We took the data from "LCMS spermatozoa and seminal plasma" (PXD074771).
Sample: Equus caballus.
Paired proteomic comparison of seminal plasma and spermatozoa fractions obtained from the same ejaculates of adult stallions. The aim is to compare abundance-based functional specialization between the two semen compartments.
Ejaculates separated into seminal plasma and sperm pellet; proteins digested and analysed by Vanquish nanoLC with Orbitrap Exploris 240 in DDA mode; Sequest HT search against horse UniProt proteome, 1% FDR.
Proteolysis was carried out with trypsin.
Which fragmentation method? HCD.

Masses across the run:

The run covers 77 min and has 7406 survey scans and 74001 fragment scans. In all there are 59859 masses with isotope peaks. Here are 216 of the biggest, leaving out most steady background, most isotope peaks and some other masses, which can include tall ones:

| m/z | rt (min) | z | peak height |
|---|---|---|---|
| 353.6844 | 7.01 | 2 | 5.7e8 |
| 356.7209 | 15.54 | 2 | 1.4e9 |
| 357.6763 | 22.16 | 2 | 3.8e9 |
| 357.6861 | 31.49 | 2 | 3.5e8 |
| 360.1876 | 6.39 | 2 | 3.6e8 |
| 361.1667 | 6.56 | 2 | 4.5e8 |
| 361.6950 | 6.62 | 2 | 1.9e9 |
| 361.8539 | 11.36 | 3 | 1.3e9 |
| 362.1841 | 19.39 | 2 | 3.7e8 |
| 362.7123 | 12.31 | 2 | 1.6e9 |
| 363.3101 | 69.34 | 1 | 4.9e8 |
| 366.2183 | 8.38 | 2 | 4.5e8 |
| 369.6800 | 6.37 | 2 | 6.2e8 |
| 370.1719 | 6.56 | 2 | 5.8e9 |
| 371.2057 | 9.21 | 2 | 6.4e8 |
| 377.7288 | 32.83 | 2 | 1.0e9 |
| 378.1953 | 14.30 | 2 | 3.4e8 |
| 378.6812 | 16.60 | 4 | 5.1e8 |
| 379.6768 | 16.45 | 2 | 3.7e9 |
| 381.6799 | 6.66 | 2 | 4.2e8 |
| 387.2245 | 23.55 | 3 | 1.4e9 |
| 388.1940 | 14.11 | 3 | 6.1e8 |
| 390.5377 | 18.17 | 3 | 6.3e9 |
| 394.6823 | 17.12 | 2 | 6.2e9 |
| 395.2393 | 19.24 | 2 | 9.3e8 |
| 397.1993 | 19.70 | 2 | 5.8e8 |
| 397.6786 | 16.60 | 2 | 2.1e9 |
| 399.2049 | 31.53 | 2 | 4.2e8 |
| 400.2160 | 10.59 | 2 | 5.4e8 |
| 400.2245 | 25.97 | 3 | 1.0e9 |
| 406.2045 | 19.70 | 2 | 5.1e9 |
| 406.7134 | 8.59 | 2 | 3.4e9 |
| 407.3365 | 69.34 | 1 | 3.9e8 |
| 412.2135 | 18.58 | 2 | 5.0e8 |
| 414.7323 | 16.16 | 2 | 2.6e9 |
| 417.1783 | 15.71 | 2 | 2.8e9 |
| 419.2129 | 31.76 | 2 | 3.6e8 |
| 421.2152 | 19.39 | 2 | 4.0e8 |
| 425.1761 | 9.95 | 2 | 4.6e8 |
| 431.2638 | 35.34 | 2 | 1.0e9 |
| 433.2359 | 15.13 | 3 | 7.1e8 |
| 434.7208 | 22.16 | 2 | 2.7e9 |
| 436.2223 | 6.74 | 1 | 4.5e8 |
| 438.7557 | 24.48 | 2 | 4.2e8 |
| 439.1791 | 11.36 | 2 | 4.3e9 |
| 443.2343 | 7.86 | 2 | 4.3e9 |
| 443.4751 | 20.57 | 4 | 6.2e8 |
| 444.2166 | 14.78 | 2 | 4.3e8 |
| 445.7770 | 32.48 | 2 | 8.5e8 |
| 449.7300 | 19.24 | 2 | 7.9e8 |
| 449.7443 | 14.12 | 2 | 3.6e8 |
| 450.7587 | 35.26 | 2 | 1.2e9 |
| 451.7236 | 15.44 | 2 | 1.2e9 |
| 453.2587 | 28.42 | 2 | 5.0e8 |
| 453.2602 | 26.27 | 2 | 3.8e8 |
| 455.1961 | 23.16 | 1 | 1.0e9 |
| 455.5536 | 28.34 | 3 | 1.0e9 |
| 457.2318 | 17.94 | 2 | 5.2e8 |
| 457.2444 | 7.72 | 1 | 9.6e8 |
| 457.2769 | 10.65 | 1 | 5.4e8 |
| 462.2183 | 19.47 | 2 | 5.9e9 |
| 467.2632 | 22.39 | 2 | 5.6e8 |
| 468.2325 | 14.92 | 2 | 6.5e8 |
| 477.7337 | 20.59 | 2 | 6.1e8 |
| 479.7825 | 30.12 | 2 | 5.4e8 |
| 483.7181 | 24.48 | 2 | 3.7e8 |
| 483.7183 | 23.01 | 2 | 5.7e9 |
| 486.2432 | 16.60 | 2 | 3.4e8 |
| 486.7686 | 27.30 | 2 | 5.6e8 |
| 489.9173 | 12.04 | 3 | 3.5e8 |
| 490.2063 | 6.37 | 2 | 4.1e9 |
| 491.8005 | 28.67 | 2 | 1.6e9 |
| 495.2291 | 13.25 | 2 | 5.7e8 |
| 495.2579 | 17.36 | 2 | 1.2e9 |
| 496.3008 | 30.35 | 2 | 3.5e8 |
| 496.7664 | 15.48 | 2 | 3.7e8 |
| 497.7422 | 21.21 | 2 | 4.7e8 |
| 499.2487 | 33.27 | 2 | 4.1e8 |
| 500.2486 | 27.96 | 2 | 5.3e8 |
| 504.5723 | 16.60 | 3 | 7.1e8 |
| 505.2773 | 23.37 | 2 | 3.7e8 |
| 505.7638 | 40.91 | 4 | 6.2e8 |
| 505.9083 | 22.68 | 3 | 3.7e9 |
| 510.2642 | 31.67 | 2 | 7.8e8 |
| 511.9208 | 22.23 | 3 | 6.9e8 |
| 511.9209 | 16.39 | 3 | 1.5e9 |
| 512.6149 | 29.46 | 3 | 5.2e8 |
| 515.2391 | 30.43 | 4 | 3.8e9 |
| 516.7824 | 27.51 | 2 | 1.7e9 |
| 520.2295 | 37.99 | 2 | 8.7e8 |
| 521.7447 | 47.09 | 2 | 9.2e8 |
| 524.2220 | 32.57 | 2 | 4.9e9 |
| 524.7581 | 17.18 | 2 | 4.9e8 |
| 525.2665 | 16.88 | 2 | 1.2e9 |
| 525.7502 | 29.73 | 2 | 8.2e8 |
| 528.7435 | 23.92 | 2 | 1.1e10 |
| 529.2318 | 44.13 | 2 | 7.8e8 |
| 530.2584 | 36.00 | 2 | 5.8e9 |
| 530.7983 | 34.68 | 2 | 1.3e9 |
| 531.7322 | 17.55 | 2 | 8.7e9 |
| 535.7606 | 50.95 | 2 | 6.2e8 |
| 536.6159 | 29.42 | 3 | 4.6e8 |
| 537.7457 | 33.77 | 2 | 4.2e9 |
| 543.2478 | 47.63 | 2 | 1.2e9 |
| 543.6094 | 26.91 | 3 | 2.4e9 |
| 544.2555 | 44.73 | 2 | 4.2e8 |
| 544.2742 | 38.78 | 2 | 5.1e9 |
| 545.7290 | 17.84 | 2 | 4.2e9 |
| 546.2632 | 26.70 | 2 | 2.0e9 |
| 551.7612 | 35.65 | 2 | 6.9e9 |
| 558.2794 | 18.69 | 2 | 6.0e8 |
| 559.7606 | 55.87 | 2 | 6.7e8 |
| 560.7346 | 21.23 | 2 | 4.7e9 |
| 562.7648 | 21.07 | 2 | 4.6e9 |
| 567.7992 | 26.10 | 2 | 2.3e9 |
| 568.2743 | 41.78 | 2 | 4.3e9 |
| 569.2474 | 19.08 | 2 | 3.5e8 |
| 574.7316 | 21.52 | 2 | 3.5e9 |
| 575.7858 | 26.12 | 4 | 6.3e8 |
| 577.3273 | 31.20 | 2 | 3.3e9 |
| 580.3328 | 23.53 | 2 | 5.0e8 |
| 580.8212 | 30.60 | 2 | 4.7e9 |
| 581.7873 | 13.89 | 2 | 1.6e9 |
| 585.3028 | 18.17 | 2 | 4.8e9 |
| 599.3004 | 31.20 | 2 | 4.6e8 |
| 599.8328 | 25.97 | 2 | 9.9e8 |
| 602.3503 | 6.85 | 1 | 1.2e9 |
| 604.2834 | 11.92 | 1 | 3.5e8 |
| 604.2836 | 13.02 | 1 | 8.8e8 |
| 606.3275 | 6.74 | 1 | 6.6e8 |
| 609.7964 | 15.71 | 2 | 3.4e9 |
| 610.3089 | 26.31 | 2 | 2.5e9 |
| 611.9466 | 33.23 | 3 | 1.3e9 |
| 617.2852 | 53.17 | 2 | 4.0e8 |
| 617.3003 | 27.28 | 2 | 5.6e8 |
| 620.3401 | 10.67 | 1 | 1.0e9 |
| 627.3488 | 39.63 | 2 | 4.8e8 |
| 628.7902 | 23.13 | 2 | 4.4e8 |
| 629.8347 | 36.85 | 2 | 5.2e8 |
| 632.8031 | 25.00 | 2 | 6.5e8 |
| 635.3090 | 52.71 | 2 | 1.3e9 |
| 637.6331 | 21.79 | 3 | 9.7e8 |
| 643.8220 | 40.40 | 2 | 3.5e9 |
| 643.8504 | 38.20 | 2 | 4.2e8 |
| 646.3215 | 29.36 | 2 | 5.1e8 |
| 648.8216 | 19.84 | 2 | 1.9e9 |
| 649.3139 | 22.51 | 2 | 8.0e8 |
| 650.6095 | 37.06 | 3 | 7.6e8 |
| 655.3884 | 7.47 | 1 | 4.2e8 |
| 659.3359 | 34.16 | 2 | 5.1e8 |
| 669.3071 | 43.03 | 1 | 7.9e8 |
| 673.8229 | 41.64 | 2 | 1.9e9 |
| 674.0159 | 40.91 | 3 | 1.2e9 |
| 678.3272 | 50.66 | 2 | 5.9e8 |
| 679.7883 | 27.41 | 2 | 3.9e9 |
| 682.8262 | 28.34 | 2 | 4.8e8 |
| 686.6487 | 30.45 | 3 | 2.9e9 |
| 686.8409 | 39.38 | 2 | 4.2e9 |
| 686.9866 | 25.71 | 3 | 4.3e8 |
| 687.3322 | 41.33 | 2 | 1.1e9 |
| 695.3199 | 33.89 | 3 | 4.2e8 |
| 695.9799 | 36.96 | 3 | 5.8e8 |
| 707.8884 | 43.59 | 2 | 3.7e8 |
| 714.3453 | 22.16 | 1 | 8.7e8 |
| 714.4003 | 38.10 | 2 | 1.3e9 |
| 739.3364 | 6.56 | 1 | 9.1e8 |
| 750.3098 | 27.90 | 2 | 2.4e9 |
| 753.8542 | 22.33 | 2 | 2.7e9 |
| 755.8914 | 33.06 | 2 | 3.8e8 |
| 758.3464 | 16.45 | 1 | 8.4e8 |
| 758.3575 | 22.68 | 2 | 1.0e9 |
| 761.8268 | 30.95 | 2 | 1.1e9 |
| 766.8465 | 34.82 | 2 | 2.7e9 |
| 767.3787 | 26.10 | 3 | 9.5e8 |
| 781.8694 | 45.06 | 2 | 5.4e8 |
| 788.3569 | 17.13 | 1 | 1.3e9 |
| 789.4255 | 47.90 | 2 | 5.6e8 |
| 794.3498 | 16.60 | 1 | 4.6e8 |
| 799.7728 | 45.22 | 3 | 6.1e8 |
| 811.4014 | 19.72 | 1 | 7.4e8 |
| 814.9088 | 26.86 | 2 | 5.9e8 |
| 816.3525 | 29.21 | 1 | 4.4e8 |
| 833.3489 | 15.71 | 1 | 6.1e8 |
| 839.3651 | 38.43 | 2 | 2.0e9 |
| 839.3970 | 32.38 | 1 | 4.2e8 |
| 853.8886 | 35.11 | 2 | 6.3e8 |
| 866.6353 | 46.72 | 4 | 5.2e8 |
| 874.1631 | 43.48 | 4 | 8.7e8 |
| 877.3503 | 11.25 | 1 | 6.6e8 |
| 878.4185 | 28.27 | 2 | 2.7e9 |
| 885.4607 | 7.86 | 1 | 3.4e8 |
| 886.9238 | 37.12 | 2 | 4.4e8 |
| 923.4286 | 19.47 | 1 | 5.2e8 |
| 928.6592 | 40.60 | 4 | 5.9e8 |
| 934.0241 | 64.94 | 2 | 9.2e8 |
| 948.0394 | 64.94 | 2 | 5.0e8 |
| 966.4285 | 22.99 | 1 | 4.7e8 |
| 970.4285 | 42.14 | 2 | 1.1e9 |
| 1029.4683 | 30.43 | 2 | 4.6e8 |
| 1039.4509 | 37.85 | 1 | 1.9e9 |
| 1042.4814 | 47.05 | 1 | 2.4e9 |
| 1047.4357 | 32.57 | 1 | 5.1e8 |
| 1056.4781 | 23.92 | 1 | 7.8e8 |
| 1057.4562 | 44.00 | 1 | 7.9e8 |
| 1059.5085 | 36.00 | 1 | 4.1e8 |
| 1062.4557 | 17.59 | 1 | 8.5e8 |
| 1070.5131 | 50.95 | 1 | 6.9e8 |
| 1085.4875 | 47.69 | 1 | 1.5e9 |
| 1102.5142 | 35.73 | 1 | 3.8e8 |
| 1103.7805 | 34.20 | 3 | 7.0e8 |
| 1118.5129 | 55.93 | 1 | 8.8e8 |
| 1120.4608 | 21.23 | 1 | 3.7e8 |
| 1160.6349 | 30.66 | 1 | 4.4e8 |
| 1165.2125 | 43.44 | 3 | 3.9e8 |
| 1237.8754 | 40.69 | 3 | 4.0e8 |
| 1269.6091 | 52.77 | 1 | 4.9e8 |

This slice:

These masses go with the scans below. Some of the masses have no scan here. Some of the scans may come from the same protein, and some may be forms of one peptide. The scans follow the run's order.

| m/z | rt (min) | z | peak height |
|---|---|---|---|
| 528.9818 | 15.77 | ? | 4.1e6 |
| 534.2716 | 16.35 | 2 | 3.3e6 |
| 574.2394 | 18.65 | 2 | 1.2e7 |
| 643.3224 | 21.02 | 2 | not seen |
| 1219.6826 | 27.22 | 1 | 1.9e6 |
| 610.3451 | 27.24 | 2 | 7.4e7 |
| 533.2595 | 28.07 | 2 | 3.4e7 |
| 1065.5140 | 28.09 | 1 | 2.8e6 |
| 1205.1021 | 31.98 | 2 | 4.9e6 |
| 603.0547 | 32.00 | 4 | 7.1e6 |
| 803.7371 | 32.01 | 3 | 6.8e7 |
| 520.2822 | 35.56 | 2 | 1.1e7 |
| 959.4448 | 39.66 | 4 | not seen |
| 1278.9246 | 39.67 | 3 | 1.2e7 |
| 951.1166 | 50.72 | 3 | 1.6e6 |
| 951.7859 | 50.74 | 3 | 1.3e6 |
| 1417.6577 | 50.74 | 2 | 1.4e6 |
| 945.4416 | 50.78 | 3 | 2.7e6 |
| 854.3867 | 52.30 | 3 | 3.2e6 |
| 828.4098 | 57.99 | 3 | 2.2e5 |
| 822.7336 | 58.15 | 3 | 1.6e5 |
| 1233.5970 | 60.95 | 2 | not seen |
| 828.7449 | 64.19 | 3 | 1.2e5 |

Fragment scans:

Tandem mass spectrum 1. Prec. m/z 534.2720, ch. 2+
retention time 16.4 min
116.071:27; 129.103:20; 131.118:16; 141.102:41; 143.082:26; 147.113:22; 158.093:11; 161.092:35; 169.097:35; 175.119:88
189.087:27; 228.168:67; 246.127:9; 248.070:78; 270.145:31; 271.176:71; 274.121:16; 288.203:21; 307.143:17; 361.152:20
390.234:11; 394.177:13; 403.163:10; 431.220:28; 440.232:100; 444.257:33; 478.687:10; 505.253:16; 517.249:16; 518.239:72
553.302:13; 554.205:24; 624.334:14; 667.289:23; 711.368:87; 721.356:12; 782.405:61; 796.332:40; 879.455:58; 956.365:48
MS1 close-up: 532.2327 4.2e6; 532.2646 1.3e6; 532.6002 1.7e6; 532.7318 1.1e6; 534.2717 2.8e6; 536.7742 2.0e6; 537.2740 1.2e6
Sequence: STPASAYGSVK (confidence 99%)
Source protein: Annexin (ANXA2, A0A9L0RJG1)
Annotated peaks:
- y1-H2O, 129.103
- y1, 147.113
- a2, 161.092
- b2, 189.087
- int TPA, 270.145
- y4, 390.234
- y9²⁺, 440.232
- y5, 553.302
- y6, 624.334
- y7, 711.368
- y8, 782.405
- y9, 879.455

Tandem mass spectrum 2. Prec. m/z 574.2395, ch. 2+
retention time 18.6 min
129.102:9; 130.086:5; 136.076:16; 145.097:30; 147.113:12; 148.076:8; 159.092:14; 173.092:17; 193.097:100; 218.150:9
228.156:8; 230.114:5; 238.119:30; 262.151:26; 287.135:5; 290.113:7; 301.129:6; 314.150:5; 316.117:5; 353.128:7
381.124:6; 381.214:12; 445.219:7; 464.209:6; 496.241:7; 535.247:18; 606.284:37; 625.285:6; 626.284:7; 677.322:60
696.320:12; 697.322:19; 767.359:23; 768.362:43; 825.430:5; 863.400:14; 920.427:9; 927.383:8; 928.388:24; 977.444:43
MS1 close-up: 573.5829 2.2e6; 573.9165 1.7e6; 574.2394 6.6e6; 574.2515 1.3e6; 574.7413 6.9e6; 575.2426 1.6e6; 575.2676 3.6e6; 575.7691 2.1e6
Sequence: unidentified

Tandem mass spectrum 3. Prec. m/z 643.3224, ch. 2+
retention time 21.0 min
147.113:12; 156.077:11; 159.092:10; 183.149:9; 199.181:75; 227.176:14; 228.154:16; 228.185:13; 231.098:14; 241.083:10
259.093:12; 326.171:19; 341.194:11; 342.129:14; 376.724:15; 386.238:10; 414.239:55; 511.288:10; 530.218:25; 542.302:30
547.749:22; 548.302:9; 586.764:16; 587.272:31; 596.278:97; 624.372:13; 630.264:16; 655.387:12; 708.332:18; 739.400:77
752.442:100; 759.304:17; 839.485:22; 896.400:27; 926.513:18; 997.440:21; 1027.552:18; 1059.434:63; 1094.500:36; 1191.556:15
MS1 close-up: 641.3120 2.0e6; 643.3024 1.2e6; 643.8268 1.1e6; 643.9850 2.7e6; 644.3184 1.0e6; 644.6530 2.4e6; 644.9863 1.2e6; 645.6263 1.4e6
Sequence: EETSSPLGAPAAR (confidence 99%)
Source protein: Methylosome protein WDR77 (WDR77, F7A4K0)
Annotated peaks:
- a2, 231.098
- b2-H2O, 241.083
- b2, 259.093
- b3-H2O, 342.129
- y8²⁺, 376.724
- y4, 414.239
- y6, 542.302
- y7, 655.387
- y8, 752.442
- y9, 839.485
- y10, 926.513
- y11, 1027.552

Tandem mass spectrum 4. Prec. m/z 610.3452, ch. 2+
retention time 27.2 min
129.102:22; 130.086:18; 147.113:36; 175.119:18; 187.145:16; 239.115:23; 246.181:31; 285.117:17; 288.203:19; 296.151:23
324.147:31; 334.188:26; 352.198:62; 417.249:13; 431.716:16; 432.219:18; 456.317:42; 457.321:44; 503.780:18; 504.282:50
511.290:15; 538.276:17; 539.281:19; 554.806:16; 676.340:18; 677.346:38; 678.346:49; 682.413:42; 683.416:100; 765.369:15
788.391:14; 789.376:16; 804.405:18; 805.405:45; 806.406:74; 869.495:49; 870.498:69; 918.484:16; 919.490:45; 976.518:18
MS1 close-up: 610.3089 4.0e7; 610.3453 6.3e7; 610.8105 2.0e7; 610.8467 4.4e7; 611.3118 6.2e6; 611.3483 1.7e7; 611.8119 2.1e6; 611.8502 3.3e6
Sequence: ITHWPEPIVK (confidence 99%)
Source protein: Phosphatidylethanolamine binding protein 4 (PEBP4, A0A9L0T910)
Annotated peaks:
- y1-H2O, 129.102
- y1-NH3, 130.086
- y1, 147.113
- a2, 187.145
- y2, 246.181
- b3-H2O, 334.188
- b3, 352.198
- y4, 456.317
- b4, 538.276
- y6, 682.413

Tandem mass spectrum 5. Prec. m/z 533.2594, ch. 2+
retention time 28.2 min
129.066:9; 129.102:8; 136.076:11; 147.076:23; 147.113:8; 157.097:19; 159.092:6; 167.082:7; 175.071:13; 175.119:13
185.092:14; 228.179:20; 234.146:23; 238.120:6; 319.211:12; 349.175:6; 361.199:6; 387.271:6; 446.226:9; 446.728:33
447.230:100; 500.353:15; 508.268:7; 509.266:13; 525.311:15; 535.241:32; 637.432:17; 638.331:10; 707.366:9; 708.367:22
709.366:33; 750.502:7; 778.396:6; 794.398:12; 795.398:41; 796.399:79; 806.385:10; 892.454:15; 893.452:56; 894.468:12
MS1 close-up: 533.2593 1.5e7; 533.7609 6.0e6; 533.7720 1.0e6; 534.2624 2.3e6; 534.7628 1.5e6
Sequence: SSPSAQFWR (confidence 90%)
Source protein: Phosphatidylethanolamine binding protein 4 (PEBP4, A0A9L0T910)
Annotated peaks:
- a2, 147.076
- W immonium, 159.092
- b2, 175.071
- y1, 175.119
- y2, 361.199
- y7²⁺, 446.226
- y3, 508.268
- y5, 707.366
- y6, 794.398

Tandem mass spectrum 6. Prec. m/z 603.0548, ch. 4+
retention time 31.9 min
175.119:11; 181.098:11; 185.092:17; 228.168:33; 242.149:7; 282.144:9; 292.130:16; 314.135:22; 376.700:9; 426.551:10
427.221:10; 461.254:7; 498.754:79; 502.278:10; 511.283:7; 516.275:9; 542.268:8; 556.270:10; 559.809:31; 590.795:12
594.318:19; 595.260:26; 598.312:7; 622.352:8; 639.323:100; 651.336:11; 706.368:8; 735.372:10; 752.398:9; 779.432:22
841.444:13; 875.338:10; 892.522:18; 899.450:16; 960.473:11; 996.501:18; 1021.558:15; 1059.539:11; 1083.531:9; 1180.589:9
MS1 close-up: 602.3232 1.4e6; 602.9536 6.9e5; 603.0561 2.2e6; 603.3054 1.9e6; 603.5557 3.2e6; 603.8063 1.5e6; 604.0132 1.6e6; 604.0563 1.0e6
Sequence: IQGQELTAYQPPSPPAQSGFHR (confidence 90%)
Source protein: Phosphatidylethanolamine binding protein 4 (PEBP4, A0A9L0T910)
Annotated peaks:
- y1, 175.119
- int PS, 185.092
- b2, 242.149
- b3-NH3, 282.144
- int YQ, 292.130
- y12³⁺, 426.551
- y9²⁺, 498.754
- y4, 516.275
- y10²⁺, 542.268
- b5, 556.270
- y11²⁺, 590.795
- y12²⁺, 639.323
- b6-H2O, 651.336
- b7-H2O, 752.398
- b8, 841.444
- y8, 899.450
- y9, 996.501
- y10, 1083.531
- y11, 1180.589

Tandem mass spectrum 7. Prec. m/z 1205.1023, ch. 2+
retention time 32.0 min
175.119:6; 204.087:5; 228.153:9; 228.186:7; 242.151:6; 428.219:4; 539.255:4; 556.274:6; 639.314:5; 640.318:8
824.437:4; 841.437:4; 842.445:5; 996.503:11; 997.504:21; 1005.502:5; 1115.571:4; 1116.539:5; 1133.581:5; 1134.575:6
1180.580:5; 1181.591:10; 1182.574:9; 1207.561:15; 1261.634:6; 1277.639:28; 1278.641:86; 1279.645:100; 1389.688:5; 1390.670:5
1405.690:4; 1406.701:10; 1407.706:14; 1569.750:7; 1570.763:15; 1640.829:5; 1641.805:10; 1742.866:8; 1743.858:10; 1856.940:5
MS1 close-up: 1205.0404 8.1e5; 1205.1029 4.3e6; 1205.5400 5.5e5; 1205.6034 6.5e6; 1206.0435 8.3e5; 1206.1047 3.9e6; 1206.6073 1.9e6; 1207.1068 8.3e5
The same neutral mass as scan 6, at another charge and at about the same time. The peaks in common include that scan's b2, b5, b8, y1, y9, y11 and y12²⁺.
Sequence: IQGQELTAYQPPSPPAQSGFHR (confidence 90%)
Source protein: Phosphatidylethanolamine binding protein 4 (PEBP4, A0A9L0T910)
Annotated peaks:
- y1, 175.119
- b2, 242.151
- b5-NH3, 539.255
- b5, 556.274
- y12²⁺, 639.314
- b8, 841.437
- y9, 996.503
- y11, 1180.580
- y12, 1277.639
- y13, 1405.690

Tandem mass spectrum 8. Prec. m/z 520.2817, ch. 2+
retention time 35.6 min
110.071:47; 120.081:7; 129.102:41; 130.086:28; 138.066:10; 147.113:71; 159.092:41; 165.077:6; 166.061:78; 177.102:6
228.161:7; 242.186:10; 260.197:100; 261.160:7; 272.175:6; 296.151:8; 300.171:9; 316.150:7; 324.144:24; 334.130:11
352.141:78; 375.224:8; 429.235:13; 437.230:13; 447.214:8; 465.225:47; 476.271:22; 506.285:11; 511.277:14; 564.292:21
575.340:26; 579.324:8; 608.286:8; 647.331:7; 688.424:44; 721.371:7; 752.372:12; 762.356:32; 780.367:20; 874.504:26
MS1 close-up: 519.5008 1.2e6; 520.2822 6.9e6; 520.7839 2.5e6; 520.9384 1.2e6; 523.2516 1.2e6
Sequence: [+27.9949]-HWLVTDIK (confidence 90%)
Source protein: Phosphatidylethanolamine binding protein 4 (PEBP4, A0A9L0T910)
Annotated peaks:
- H immonium, 110.071
- y1-H2O, 129.102
- y1-NH3, 130.086
- a1, 138.066
- y1, 147.113
- W immonium, 159.092
- b1, 166.061
- y2-H2O, 242.186
- y2, 260.197
- int WL-CO, 272.175
- int WL, 300.171
- int VTD, 316.150
- a2, 324.144
- b2-H2O, 334.130
- b2, 352.141
- y3, 375.224
- int LVTD, 429.235
- a3, 437.230
- b3-H2O, 447.214
- b3, 465.225
- y4, 476.271
- precursor-H2O²⁺, 511.277
- b4, 564.292
- y5, 575.340
- b5-H2O, 647.331
- y6, 688.424
- a6, 752.372
- b6-H2O, 762.356
- b6, 780.367
- y7, 874.504

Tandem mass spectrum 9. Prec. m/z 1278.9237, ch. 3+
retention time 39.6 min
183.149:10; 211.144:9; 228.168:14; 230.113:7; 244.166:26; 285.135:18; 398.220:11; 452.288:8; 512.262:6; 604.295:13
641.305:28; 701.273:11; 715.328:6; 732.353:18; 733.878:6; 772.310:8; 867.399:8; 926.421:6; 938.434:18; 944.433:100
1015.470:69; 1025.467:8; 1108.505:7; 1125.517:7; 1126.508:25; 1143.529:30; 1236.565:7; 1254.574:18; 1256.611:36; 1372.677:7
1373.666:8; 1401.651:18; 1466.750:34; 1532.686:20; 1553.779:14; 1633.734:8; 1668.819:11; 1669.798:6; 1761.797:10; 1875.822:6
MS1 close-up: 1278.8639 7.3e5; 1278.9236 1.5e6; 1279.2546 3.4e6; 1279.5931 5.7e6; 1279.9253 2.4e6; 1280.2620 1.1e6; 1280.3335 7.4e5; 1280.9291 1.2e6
Sequence: FHLNEPEASTQFMTQNYQDSPILQAPDQGSSEPK (confidence 99%)
Source protein: Phosphatidylethanolamine binding protein 4 (PEBP4, A0A9L0T910)
Annotated peaks:
- int PI-CO, 183.149
- int PI, 211.144
- int TQ, 230.113
- y2, 244.166
- b2, 285.135
- b3, 398.220
- int PILQ, 452.288
- b4, 512.262
- y6, 604.295
- b5, 641.305
- y7-NH3, 715.328
- y7, 732.353
- y14²⁺, 733.878
- b7, 867.399
- y9-H2O, 926.421
- b8, 938.434
- y9, 944.433
- y10, 1015.470
- b9, 1025.467
- b10-H2O, 1108.505
- y11-H2O, 1125.517
- b10, 1126.508
- y11, 1143.529
- b11-H2O, 1236.565
- b11, 1254.574
- y12, 1256.611
- b12, 1401.651
- y14, 1466.750
- b13, 1532.686
- y15, 1553.779
- b14, 1633.734
- y16, 1668.819
- b15, 1761.797
- b16, 1875.822

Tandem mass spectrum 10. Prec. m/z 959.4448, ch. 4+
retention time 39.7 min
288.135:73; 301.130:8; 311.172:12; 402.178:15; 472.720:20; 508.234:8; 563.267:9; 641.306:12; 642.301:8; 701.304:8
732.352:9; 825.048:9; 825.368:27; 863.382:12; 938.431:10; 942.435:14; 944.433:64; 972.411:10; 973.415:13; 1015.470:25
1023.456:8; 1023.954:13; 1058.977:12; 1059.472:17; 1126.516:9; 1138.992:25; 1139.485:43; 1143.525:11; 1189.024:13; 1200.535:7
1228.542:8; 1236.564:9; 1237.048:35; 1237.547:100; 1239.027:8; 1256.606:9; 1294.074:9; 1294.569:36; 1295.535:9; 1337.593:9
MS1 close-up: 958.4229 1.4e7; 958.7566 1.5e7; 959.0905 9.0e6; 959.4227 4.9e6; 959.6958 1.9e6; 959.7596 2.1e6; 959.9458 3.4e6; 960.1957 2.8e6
Same neutral mass as scan 9, in a different charge state and at about the same time. Recurring here: that scan's b5, b8, b10, y7, y9, y10, y11 and y12.
Sequence: FHLNEPEASTQFMTQNYQDSPILQAPDQGSSEPK (confidence 60%) / something else (confidence 40%)
Source protein: Phosphatidylethanolamine binding protein 4 (PEBP4, A0A9L0T910), if the peptide is right
Annotated peaks:
- y9²⁺, 472.720
- y10²⁺, 508.234
- y11-H2O²⁺, 563.267
- b5, 641.306
- y7, 732.352
- b8, 938.431
- y9, 944.433
- y10, 1015.470
- b10, 1126.516
- y11, 1143.525
- b11-H2O, 1236.564
- b11-NH3, 1237.547
- y12, 1256.606

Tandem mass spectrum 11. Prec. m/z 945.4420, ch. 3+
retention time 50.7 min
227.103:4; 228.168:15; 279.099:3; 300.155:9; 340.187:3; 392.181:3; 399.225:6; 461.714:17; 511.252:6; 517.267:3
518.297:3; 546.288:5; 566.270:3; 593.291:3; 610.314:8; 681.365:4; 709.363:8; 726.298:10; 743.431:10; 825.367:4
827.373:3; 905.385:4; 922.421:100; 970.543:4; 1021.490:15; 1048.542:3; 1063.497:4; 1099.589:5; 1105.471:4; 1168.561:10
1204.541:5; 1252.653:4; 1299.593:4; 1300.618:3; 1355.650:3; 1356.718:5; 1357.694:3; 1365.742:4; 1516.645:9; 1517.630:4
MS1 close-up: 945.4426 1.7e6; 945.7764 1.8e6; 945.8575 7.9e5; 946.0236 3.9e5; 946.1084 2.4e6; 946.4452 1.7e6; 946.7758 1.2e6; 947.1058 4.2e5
Sequence: GLEVFYPELGNVGC[+57.0215]MFVPVC[+57.0215]NNYR (confidence 99%)
Source protein: Phosphatidylethanolamine binding protein 4 (PEBP4, A0A9L0T910)
Annotated peaks:
- int PE, 227.103
- b3, 300.155
- int PEL, 340.187
- b4, 399.225
- y7²⁺, 461.714
- y8²⁺, 511.252
- a5, 518.297
- b5, 546.288
- y4, 566.270
- a6, 681.365
- b6, 709.363
- y5, 726.298
- y6, 825.367
- y7-NH3, 905.385
- y7, 922.421
- y8, 1021.490
- b9, 1048.542
- y18²⁺, 1063.497
- y9, 1168.561
- y10, 1299.593
- b13-H2O, 1357.694
- y12, 1516.645

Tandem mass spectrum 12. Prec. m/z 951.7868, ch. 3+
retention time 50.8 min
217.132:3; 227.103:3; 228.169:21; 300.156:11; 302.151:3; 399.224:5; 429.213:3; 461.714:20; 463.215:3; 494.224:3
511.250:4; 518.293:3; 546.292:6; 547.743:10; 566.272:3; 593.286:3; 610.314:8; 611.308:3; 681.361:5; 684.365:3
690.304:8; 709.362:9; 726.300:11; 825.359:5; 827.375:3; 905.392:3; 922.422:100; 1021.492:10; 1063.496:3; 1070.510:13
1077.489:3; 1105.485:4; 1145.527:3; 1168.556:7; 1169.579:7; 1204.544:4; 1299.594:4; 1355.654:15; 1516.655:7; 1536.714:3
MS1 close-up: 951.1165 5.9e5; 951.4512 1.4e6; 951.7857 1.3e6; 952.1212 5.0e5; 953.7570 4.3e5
Sequence: GLEVFYP[+15.9949]ELGNVGC[+57.0215]MFVPVC[+57.0215]NNYR at M+3 (confidence 75%) / GLEVFYPELGNVGC[+57.0215]M[+15.9949]FVPVC[+57.0215]NNYR at M+3 (confidence 15%)
Same sequence; the site is what is uncertain.
Source protein: Phosphatidylethanolamine binding protein 4 (PEBP4, A0A9L0T910)
Annotated peaks (best match):
- b3, 300.156
- b4, 399.224
- y7²⁺, 461.714
- y8²⁺, 511.250
- b5, 546.292
- y4, 566.272
- a6, 681.361
- b6, 709.362
- y5, 726.300
- y6, 825.359
- y7-NH3, 905.392
- y7, 922.422
- y8, 1021.492
- y9, 1168.556
- y10, 1299.594
- y12, 1516.655

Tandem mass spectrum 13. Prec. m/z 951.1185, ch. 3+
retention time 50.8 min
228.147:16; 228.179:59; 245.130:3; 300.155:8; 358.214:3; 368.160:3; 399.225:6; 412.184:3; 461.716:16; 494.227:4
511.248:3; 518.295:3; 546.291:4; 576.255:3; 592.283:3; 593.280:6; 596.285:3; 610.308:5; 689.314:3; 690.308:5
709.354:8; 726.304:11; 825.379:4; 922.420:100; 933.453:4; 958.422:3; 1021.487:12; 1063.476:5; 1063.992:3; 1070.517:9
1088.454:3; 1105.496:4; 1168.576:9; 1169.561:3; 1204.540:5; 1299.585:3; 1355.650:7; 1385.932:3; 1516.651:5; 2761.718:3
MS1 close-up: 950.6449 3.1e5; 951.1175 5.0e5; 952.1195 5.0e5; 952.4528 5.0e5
Sequence: GLEVFYP[+15.9949]ELGNVGC[+57.0215]MFVPVC[+57.0215]NNYR at M+1 (confidence 45%) / GLEVFYPELGNVGC[+57.0215]M[+15.9949]FVPVC[+57.0215]NNYR at M+1 (confidence 45%)
Same sequence; the site is what is uncertain.
Source protein: Phosphatidylethanolamine binding protein 4 (PEBP4, A0A9L0T910)
Annotated peaks (best match):
- b3, 300.155
- b4, 399.225
- y7²⁺, 461.716
- y8²⁺, 511.248
- a5, 518.295
- b5, 546.291
- b6, 709.354
- y5, 726.304
- y6, 825.379
- y7, 922.420
- y8, 1021.487
- y9, 1168.576
- y10, 1299.585
- y12, 1516.651

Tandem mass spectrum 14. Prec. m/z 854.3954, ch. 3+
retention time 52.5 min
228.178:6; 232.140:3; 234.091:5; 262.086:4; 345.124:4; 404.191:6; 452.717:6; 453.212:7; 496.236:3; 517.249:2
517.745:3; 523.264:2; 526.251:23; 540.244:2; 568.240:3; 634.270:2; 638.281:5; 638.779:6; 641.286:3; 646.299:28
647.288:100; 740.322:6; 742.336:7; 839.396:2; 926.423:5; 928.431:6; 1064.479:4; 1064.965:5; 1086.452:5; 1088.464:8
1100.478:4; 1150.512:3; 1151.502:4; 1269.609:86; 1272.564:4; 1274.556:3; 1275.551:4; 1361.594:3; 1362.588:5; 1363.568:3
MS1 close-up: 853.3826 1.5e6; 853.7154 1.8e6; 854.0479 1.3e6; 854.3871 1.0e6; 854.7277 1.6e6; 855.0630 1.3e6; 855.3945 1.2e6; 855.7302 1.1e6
Sequence: no reliable match

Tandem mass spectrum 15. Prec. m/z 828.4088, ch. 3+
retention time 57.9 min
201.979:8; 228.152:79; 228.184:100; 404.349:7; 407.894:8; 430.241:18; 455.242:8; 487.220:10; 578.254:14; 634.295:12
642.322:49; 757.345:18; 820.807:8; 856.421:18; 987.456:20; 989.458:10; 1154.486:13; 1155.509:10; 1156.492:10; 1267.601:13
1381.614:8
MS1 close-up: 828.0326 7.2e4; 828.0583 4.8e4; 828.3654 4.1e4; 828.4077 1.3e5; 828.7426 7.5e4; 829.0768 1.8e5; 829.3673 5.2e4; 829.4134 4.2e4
Sequence: FPWAM[+15.9949]EGATYILVMVDPDAPSR at M+1 (confidence 30%) / FPWAMEGATYILVM[+15.9949]VDPDAPSR at M+1 (confidence 20%) / FPW[+15.9949]AMEGATYILVMVDPDAPSR at M+1 (confidence 10%) / something else (confidence 40%)
Same sequence; the site is what is uncertain.
Source protein: Phosphatidylethanolamine binding protein 4 (PEBP4, A0A9L0T910), if the peptide is right
Annotated peaks (best match):
- y4, 430.241
- y6, 642.322
- y7, 757.345
- y8, 856.421
- y9, 987.456

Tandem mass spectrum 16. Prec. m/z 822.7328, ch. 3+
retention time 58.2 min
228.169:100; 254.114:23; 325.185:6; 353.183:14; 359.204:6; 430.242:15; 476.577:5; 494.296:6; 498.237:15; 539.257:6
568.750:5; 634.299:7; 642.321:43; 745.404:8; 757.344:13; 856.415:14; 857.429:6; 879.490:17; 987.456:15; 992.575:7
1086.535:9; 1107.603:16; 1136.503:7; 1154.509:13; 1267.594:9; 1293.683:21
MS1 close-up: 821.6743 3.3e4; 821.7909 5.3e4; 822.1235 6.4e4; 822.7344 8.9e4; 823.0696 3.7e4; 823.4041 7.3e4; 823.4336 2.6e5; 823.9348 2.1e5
Sequence: FPWAMEGATYILVMVDPDAPSR (confidence 90%)
Source protein: Phosphatidylethanolamine binding protein 4 (PEBP4, A0A9L0T910)
Annotated peaks:
- y3, 359.204
- y4, 430.242
- y6, 642.321
- y7, 757.344
- y8, 856.415
- y9, 987.456
- y10, 1086.535
- b10-H2O, 1136.503
- b10, 1154.509
- b11, 1267.594

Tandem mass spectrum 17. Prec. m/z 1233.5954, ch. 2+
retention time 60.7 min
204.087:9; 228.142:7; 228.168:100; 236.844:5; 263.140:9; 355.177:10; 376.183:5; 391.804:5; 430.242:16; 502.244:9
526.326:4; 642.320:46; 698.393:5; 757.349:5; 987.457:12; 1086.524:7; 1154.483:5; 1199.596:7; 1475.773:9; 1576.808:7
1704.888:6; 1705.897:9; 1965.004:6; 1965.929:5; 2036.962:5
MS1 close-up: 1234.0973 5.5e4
The same neutral mass as scan 16, in a different charge state, but 2 min later. Shared peaks include that scan's y4, y6, y7, y9 and y10.
Sequence: FPWAMEGATYILVMVDPDAPSR (confidence 99%)
Source protein: Phosphatidylethanolamine binding protein 4 (PEBP4, A0A9L0T910)
Annotated peaks:
- int PWA, 355.177
- y4, 430.242
- b4, 502.244
- y6, 642.320
- y7, 757.349
- y9, 987.457
- y10, 1086.524
- b10, 1154.483
- y11, 1199.596
- y13, 1475.773
- y14, 1576.808
- b18, 2036.962

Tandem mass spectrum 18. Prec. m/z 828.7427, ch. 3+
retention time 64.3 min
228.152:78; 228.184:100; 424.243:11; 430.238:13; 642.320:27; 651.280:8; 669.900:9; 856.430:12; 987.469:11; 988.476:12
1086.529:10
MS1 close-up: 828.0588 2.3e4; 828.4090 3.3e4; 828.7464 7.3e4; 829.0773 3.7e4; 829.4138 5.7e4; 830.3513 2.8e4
Sequence: FPWAM[+15.9949]EGATYILVMVDPDAPSR at M+2 (confidence 45%) / FPW[+15.9949]AMEGATYILVMVDPDAPSR at M+2 (confidence 10%) / something else (confidence 45%)
Same sequence; the site is what is uncertain.
Source protein: Phosphatidylethanolamine binding protein 4 (PEBP4, A0A9L0T910), if the peptide is right
Annotated peaks (best match):
- y4, 430.238
- y6, 642.320
- y8, 856.430
- y9, 987.469
- y9 isotope, 988.476
- y10, 1086.529

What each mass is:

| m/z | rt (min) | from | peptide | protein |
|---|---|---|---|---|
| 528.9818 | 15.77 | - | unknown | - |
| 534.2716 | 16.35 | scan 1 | STPASAYGSVK | ANXA2 |
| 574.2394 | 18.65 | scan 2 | unknown | - |
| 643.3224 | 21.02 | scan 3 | EETSSPLGAPAAR | WDR77 |
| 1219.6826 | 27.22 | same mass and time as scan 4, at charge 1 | ITHWPEPIVK | PEBP4 |
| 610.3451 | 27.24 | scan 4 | ITHWPEPIVK | PEBP4 |
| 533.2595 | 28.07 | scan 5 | SSPSAQFWR | PEBP4 |
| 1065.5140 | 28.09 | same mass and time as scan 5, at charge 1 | SSPSAQFWR | PEBP4 |
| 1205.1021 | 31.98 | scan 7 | IQGQELTAYQPPSPPAQSGFHR | PEBP4 |
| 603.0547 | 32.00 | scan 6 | IQGQELTAYQPPSPPAQSGFHR | PEBP4 |
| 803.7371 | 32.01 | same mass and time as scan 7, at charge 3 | IQGQELTAYQPPSPPAQSGFHR | PEBP4 |
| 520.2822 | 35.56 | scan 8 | [+27.9949]-HWLVTDIK | PEBP4 |
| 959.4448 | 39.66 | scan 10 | FHLNEPEASTQFMTQNYQDSPILQAPDQGSSEPK (uncertain) | PEBP4, if the peptide is right |
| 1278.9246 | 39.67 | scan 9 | FHLNEPEASTQFMTQNYQDSPILQAPDQGSSEPK | PEBP4 |
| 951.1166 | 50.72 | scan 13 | GLEVFYP[+15.9949]ELGNVGC[+57.0215]MFVPVC[+57.0215]NNYR at M+1 (site uncertain) | PEBP4 |
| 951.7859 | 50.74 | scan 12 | GLEVFYP[+15.9949]ELGNVGC[+57.0215]MFVPVC[+57.0215]NNYR at M+3 (site uncertain) | PEBP4 |
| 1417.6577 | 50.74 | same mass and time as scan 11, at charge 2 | GLEVFYPELGNVGC[+57.0215]MFVPVC[+57.0215]NNYR | PEBP4 |
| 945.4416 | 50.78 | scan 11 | GLEVFYPELGNVGC[+57.0215]MFVPVC[+57.0215]NNYR | PEBP4 |
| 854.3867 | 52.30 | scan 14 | unknown | - |
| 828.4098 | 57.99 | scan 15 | FPWAM[+15.9949]EGATYILVMVDPDAPSR at M+1 (only a guess) | PEBP4, if the peptide is right |
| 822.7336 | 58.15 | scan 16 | FPWAMEGATYILVMVDPDAPSR | PEBP4 |
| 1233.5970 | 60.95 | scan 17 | FPWAMEGATYILVMVDPDAPSR | PEBP4 |
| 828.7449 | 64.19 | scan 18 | FPWAM[+15.9949]EGATYILVMVDPDAPSR at M+2 (only a guess) | PEBP4, if the peptide is right |

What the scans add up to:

- Scans 4, 5, 6, 7, 8, 9, 11, 12, 13, 16 and 17: 7 peptides of Phosphatidylethanolamine binding protein 4 (PEBP4, A0A9L0T910). These scans cover residues 154-177, 180-228, 237-258 and 293-326 of its 332 residues. Scans 10, 15 and 18 may belong here too.